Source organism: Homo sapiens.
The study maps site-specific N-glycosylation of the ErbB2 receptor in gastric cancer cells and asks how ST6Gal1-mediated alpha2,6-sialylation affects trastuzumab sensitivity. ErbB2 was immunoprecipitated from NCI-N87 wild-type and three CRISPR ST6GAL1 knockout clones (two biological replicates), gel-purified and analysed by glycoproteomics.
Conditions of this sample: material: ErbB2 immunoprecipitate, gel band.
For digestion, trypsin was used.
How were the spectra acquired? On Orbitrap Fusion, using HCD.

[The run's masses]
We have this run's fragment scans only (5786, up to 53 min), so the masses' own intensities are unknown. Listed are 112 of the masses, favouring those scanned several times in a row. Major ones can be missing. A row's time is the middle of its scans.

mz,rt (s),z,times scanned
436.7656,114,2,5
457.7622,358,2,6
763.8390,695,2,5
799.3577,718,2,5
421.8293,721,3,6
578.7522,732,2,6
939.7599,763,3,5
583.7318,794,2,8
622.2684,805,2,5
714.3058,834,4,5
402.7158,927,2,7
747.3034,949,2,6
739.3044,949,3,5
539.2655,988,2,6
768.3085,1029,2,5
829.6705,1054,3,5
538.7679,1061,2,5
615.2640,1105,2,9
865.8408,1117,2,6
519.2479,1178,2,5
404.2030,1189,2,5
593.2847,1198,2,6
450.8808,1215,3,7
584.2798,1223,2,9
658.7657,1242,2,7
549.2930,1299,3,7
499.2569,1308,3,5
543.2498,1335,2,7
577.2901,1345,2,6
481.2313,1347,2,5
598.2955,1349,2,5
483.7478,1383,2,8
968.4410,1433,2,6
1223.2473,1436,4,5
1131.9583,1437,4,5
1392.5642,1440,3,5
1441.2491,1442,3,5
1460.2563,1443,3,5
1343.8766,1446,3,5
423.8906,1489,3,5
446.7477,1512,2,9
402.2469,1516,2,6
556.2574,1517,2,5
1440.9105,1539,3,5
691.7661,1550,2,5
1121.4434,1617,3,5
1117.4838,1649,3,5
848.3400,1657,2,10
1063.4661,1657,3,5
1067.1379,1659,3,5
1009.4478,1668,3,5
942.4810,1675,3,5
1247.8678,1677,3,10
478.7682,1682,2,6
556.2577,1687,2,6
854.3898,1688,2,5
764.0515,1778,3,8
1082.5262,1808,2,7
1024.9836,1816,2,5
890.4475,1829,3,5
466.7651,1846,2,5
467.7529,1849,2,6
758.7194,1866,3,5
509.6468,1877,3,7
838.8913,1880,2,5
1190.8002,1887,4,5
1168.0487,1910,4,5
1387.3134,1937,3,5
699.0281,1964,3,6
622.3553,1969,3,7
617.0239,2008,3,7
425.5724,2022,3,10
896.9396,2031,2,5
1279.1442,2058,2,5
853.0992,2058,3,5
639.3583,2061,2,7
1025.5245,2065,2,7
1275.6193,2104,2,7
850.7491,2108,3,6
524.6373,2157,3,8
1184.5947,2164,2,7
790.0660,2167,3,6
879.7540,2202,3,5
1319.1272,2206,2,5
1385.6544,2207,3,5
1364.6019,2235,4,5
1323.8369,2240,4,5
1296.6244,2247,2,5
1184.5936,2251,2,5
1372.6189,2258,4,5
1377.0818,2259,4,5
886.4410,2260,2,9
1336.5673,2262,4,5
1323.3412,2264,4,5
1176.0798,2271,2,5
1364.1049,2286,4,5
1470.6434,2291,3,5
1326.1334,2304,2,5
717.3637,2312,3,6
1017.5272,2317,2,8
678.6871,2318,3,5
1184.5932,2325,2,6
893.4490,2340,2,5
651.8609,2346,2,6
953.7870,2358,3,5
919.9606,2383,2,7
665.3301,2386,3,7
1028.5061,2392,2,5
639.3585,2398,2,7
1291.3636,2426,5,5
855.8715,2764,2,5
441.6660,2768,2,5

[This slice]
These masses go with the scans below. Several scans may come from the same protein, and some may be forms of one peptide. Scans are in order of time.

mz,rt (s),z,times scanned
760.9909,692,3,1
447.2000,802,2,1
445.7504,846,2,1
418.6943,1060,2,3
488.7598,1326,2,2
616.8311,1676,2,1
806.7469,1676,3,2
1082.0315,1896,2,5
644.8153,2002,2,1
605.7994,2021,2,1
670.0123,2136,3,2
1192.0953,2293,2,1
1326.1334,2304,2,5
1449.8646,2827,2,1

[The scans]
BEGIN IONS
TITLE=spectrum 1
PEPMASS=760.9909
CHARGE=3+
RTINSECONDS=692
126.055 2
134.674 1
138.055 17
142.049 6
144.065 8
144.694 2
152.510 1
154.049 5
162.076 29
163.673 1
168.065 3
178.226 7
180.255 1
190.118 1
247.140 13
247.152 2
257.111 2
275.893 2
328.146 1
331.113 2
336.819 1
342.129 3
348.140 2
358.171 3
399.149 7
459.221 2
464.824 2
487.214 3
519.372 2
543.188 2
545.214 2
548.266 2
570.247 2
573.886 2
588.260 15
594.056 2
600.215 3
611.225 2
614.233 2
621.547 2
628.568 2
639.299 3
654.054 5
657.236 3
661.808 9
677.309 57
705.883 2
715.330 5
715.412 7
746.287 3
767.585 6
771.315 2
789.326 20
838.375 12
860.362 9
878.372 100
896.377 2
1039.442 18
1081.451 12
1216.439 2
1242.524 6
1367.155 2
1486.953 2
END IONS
Possible identities: unassigned

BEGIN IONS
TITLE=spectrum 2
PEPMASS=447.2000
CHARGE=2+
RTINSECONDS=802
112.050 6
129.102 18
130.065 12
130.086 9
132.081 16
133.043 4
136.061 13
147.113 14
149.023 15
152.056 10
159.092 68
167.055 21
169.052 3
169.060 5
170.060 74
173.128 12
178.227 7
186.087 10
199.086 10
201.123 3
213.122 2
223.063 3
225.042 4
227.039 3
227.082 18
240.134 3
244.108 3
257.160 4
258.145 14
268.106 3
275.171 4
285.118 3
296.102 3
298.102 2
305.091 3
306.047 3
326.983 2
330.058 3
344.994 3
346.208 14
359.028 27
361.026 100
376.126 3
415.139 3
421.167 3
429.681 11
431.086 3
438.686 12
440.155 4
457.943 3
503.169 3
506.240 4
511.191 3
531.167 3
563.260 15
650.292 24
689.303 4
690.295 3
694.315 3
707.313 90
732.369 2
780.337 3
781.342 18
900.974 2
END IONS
Possible identities:
#1 WGSGC[Carbamidomethyl]AQK, probability 99%
Annotated peaks: 147.113 y1 | 275.171 y2 | 346.208 y3 | 506.240 y4 | 563.260 y5 | 650.292 y6 | 707.313 y7 | 244.108 b2 | 129.102 y1-H2O | 130.086 y1-NH3 | 257.160 y2-H2O | 258.145 y2-NH3 | 689.303 y7-H2O | 438.686 precursor-NH3^2 | 305.091 internal SGC[Carbamidomethyl] | 376.126 internal SGC[Carbamidomethyl]A | 133.043 immonium C(cam) | 159.092 immonium W

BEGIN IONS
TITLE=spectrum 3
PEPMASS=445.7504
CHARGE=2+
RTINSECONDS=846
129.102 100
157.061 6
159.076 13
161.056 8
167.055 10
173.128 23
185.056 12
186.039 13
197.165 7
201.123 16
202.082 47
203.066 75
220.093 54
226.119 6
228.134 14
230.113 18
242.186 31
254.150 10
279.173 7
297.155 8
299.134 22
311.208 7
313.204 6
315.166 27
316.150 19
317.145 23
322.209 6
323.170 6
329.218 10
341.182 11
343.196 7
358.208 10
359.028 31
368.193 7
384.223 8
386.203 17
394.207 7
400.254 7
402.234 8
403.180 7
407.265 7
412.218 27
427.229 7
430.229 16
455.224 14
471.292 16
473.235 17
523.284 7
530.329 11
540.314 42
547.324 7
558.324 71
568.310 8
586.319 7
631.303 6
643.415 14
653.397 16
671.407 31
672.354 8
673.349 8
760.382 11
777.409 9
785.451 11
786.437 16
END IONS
Possible identities:
#1 LKSAASLNS, probability 99%
Annotated peaks: 220.093 y2 | 777.409 y8 | 242.186 b2 | 329.218 b3 | 400.254 b4 | 471.292 b5 | 558.324 b6 | 671.407 b7 | 785.451 b8 | 202.082 y2-H2O | 203.066 y2-NH3 | 315.166 y3-H2O | 316.150 y3-NH3 | 403.180 y4-NH3 | 473.235 y5-H2O | 631.303 y7-H2O | 760.382 y8-NH3 | 311.208 b3-H2O | 540.314 b6-H2O | 653.397 b7-H2O | 384.223 b8-H2O^2 | 530.329 a6 | 643.415 a7 | 159.076 internal SA | 173.128 internal SL-CO | 201.123 internal SL | 228.134 internal LN | 230.113 internal SAA | 317.145 internal SAAS | 343.196 internal AASL | 358.208 internal KSAA | 386.203 internal ASLN

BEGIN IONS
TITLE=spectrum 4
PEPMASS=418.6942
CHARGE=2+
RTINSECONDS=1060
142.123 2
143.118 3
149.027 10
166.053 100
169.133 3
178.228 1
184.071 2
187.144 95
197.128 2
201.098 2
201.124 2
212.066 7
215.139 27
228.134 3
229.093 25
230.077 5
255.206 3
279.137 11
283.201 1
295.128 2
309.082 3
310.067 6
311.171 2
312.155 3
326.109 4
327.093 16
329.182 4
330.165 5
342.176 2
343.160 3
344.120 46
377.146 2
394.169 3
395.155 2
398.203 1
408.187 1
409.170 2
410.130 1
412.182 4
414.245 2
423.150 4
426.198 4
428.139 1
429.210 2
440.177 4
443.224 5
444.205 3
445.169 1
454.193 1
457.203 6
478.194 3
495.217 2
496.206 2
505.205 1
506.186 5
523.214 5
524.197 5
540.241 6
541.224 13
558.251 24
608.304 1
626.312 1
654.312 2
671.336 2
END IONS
Possible identities:
#1 TLNNDIM[Oxidation], probability 98%
Annotated peaks: 166.053 y1 | 279.137 y2 | 215.139 b2 | 329.182 b3 | 443.224 b4 | 558.251 b5 | 671.336 b6 | 330.165 y3-CH4SO | 197.128 b2-H2O | 311.171 b3-H2O | 312.155 b3-NH3 | 426.198 b4-NH3 | 540.241 b5-H2O | 541.224 b5-NH3 | 654.312 b6-NH3 | 187.144 a2 | 201.098 internal NN-CO | 228.134 internal LN | 229.093 internal NN | 230.077 internal ND | 342.176 internal LNN | 343.160 internal NDI | 344.120 internal NND | 457.203 internal LNND

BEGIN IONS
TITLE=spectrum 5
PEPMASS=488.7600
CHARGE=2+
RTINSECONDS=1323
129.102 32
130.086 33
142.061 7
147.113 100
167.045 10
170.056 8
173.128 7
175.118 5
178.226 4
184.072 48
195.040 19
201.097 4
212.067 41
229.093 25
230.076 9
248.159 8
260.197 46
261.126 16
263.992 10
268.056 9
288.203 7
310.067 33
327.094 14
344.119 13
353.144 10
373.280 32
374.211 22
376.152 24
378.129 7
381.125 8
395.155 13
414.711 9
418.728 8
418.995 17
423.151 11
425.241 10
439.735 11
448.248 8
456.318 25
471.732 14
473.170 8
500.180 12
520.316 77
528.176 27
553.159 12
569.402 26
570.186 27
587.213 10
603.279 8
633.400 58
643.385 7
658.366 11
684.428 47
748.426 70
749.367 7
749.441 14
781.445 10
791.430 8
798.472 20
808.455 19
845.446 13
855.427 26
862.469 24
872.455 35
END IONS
Possible identities:
#1 NNDIM[Oxidation]LIK, probability 99%
Annotated peaks: 147.113 y1 | 260.197 y2 | 373.280 y3 | 520.316 y4 | 633.400 y5 | 748.426 y6 | 862.469 y7 | 229.093 b2 | 344.119 b3 | 129.102 y1-H2O | 130.086 y1-NH3 | 456.318 y4-CH4SO | 569.402 y5-CH4SO | 684.428 y6-CH4SO | 798.472 y7-CH4SO | 845.446 y7-NH3 | 212.067 b2-NH3 | 327.094 b3-NH3 | 587.213 b5-NH3 | 201.097 a2 | 230.076 internal ND | 261.126 internal IM[Oxidation] | 374.211 internal IM[Oxidation]L | 376.152 internal DIM[Oxidation]

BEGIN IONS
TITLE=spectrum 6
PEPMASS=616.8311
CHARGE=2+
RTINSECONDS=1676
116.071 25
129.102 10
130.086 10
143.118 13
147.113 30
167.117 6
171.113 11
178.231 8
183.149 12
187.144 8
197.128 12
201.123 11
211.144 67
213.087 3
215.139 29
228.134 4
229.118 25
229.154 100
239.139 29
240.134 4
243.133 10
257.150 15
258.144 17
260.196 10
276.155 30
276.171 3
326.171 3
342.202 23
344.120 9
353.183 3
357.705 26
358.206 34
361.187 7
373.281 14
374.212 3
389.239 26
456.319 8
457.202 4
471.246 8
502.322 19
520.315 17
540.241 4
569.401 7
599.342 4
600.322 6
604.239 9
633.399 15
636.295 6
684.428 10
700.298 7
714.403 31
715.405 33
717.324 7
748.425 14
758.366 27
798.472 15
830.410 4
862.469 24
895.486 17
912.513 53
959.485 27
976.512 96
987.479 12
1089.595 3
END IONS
Against scan 5, the neutral mass is about 256.14 Da heavier. Shared peaks include that scan's y1, y2, y3, y4, y5, y6 and y7.
Possible identities:
#1 [Acetyl]-TLNNDIM[Oxidation]LIK, probability 80%
Annotated peaks: 147.113 y1 | 260.196 y2 | 373.281 y3 | 520.315 y4 | 633.399 y5 | 748.425 y6 | 862.469 y7 | 976.512 y8 | 1089.595 y9 | 257.150 b2 | 129.102 y1-H2O | 130.086 y1-NH3 | 456.319 y4-CH4SO | 569.401 y5-CH4SO | 684.428 y6-CH4SO | 798.472 y7-CH4SO | 912.513 y8-CH4SO | 959.485 y8-NH3 | 239.139 b2-H2O | 353.183 b3-H2O | 116.071 a1 | 229.154 a2 | 344.120 internal NND | 374.212 internal IM[Oxidation]L | 457.202 internal LNND

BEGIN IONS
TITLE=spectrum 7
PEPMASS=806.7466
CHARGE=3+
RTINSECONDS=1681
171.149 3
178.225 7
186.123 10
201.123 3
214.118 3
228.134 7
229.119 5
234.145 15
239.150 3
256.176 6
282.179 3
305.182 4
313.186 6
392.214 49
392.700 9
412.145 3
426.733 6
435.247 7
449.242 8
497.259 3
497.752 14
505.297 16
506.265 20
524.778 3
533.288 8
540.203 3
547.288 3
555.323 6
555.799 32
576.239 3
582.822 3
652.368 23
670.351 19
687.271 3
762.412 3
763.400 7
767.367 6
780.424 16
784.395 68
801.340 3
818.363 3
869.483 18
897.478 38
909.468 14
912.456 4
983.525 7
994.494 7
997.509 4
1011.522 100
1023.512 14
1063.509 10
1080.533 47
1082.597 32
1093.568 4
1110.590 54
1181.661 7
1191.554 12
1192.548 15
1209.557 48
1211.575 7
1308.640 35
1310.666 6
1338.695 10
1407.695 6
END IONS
Possible identities:
#1 VRLGEDNINVVEGNEQFISASK, probability 99%
Annotated peaks: 234.145 y2 | 305.182 y3 | 392.214 y4 | 505.297 y5 | 652.368 y6 | 780.424 y7 | 909.468 y8 | 1023.512 y9 | 1080.533 y10 | 1308.640 y12 | 256.176 b2 | 555.323 b5 | 670.351 b6 | 784.395 b7 | 392.700 b7^2 | 897.478 b8 | 449.242 b8^2 | 1011.522 b9 | 506.265 b9^2 | 1110.590 b10 | 555.799 b10^2 | 1338.695 b12 | 762.412 y7-H2O | 763.400 y7-NH3 | 1063.509 y10-NH3 | 1191.554 y11-H2O | 1192.548 y11-NH3 | 239.150 b2-NH3 | 767.367 b7-NH3 | 994.494 b9-NH3 | 497.259 b9-H2O^2 | 497.752 b9-NH3^2 | 1093.568 b10-NH3 | 547.288 b10-NH3^2 | 869.483 a8 | 983.525 a9 | 1082.597 a10 | 186.123 internal NV-CO | 201.123 internal IS | 214.118 internal NV | 228.134 internal NI | 229.119 internal VE | 313.186 internal NVV

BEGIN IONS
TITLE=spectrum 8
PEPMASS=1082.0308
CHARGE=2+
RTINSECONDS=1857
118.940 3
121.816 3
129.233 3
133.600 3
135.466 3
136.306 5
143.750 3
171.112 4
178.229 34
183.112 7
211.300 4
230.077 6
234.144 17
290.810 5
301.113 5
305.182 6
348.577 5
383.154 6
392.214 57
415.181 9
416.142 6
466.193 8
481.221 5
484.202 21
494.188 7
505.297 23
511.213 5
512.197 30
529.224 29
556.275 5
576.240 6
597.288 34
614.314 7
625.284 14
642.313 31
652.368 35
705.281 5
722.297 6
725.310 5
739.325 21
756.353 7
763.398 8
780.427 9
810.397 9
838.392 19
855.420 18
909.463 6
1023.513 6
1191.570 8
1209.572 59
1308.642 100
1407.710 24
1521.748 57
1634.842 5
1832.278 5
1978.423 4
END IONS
Against scan 7, the neutral mass is about 255.17 Da lighter. Recurring here: that scan's y3, y4, y5, y6, y7, y8, y9 and y12. Moved by the same mass: that scan's b6 to 415.181 (b4 here), b7 to 529.224 (b5 here), b8 to 642.313 (b6 here), b9 to 756.353 (b7 here), b10 to 855.420 (b8 here).
Possible identities:
#1 LGEDNINVVEGNEQFISASK, probability 99%
Annotated peaks: 234.144 y2 | 305.182 y3 | 392.214 y4 | 505.297 y5 | 652.368 y6 | 780.427 y7 | 909.463 y8 | 1023.513 y9 | 1209.572 y11 | 1308.642 y12 | 1407.710 y13 | 1521.748 y14 | 1634.842 y15 | 171.112 b2 | 415.181 b4 | 529.224 b5 | 642.313 b6 | 756.353 b7 | 855.420 b8 | 763.398 y7-NH3 | 1191.570 y11-H2O | 511.213 b5-H2O | 512.197 b5-NH3 | 625.284 b6-NH3 | 739.325 b7-NH3 | 838.392 b8-NH3 | 614.314 a6 | 230.077 internal DN | 301.113 internal EGN | 416.142 internal GEDN

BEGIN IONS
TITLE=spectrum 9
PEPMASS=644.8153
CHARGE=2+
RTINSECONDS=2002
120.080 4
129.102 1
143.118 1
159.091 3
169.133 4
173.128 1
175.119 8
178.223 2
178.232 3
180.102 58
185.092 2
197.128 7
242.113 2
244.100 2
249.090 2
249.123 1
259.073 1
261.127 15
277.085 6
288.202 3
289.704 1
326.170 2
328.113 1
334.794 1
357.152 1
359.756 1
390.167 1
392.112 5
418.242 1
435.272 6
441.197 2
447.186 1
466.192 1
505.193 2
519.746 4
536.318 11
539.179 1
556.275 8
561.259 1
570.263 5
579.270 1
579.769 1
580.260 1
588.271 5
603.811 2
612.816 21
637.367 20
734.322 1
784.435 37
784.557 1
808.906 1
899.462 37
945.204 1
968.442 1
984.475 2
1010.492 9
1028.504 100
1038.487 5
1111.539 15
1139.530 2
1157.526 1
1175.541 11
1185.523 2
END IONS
Possible identities:
#1 IM[Oxidation]EDFTTFLR, probability 99%
Annotated peaks: 175.119 y1 | 288.202 y2 | 435.272 y3 | 536.318 y4 | 637.367 y5 | 784.435 y6 | 899.462 y7 | 1028.504 y8 | 1175.541 y9 | 588.271 y9^2 | 261.127 b2 | 390.167 b3 | 505.193 b4 | 418.242 y3-NH3 | 1010.492 y8-H2O | 1111.539 y9-CH4SO | 1157.526 y9-H2O | 556.275 y9-CH4SO^2 | 579.270 y9-H2O^2 | 197.128 b2-CH4SO | 326.170 b3-CH4SO | 441.197 b4-CH4SO | 612.816 precursor-CH4SO^2 | 249.090 internal M[Oxidation]E-CO | 249.123 internal FT | 259.073 internal M[Oxidation]E-H2O | 277.085 internal M[Oxidation]E | 392.112 internal M[Oxidation]ED | 539.179 internal M[Oxidation]EDF | 120.080 immonium F | 579.769 y9-H2O^2+i

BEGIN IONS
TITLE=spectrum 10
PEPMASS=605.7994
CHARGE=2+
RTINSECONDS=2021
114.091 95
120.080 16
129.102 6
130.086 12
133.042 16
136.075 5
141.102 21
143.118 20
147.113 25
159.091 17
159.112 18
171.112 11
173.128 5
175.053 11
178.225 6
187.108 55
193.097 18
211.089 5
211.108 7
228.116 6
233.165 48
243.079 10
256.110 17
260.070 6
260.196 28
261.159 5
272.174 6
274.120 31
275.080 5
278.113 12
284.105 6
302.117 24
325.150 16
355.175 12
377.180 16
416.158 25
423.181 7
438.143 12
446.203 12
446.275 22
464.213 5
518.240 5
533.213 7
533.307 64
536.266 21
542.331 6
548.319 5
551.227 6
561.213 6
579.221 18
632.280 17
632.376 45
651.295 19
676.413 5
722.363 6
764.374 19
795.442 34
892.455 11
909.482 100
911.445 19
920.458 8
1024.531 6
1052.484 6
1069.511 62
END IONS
Possible identities:
#1 [Acetyl]-VC[Carbamidomethyl]NYVSWIK, probability 85%
Annotated peaks: 147.113 y1 | 260.196 y2 | 446.275 y3 | 533.307 y4 | 632.376 y5 | 795.442 y6 | 909.482 y7 | 1069.511 y8 | 302.117 b2 | 416.158 b3 | 579.221 b4 | 129.102 y1-H2O | 130.086 y1-NH3 | 892.455 y7-NH3 | 1052.484 y8-NH3 | 284.105 b2-H2O | 561.213 b4-H2O | 114.091 a1 | 274.120 a2 | 551.227 a4 | 159.112 internal VS-CO | 187.108 internal VS | 275.080 internal C[Carbamidomethyl]N | 278.113 internal NY | 377.180 internal NYV | 438.143 internal C[Carbamidomethyl]NY | 464.213 internal NYVS | 133.042 immonium C(cam) | 136.075 immonium Y | 159.091 immonium W

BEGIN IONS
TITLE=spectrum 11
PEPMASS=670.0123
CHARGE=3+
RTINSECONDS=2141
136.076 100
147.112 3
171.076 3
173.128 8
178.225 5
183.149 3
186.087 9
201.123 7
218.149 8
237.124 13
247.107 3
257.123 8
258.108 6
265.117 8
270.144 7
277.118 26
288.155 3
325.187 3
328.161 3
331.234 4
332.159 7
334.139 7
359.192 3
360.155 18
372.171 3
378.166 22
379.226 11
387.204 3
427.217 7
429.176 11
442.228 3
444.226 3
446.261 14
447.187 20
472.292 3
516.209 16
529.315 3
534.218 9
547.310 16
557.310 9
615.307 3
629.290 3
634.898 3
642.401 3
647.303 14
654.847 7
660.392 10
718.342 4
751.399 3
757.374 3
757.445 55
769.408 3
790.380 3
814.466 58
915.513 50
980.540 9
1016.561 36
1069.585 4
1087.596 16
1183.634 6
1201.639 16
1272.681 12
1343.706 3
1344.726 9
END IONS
Possible identities: unknown

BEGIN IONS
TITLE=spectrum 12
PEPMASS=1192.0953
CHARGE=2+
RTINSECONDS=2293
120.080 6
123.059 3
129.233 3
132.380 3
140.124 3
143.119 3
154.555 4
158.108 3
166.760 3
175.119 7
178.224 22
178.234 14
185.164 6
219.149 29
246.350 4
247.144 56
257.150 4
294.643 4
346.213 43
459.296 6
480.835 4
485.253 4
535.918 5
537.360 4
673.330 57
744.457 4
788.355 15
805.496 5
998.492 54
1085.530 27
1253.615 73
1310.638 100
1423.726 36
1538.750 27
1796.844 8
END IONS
Possible identities: unassigned

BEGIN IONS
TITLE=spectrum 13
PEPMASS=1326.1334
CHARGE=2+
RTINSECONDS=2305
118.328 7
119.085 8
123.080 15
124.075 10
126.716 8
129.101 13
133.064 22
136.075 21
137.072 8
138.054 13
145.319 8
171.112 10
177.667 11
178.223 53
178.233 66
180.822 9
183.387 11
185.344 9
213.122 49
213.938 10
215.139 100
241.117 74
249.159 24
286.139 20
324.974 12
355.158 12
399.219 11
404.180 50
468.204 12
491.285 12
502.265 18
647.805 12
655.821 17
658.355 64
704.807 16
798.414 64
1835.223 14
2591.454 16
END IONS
Possible identities: no reliable match

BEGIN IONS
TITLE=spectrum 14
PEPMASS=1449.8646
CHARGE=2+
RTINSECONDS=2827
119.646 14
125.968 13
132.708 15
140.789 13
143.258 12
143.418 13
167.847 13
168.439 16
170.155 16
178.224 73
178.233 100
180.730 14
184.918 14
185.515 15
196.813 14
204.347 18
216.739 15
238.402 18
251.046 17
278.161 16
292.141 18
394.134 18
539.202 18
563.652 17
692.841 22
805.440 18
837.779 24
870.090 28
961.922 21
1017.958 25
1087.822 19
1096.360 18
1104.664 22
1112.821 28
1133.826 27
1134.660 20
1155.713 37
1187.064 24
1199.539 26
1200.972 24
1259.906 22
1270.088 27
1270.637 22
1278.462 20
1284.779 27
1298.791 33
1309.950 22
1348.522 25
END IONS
Possible identities: none found

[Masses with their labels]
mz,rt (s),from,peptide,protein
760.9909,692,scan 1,unknown,-
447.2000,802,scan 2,WGSGC[Carbamidomethyl]AQK,"PRSS1 of Bos taurus, a contaminant"
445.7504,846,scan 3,LKSAASLNS,"PRSS1 of Bos taurus, a contaminant"
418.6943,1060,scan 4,TLNNDIM[Oxidation],"PRSS1 of Bos taurus, a contaminant"
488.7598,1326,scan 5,NNDIM[Oxidation]LIK,"PRSS1 of Bos taurus (or a close relative), a contaminant"
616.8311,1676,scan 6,[Acetyl]-TLNNDIM[Oxidation]LIK (uncertain),"PRSS1 of Bos taurus, a contaminant, if the peptide is right"
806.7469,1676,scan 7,VRLGEDNINVVEGNEQFISASK,"PRSS1 of Bos taurus, a contaminant"
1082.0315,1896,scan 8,LGEDNINVVEGNEQFISASK,"PRSS1 of Bos taurus, a contaminant"
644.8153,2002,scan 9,IM[Oxidation]EDFTTFLR,DDX60
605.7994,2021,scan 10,[Acetyl]-VC[Carbamidomethyl]NYVSWIK,"PRSS1 of Bos taurus, a contaminant"
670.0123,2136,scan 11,unknown,-
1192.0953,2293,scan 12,unknown,-
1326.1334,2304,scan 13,unknown,-
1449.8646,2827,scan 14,unknown,-

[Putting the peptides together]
- Scans 2, 3, 4, 5, 7, 8 and 10: 7 peptides of Serine protease 1 (PRSS1, P00760, Bos taurus), a common contaminant. These scans cover residues 71-92, 103-121, 216-223 and 232-240 of its 246 residues. 1 of the peptides could also come from a close relative. Scan 6 may belong here too.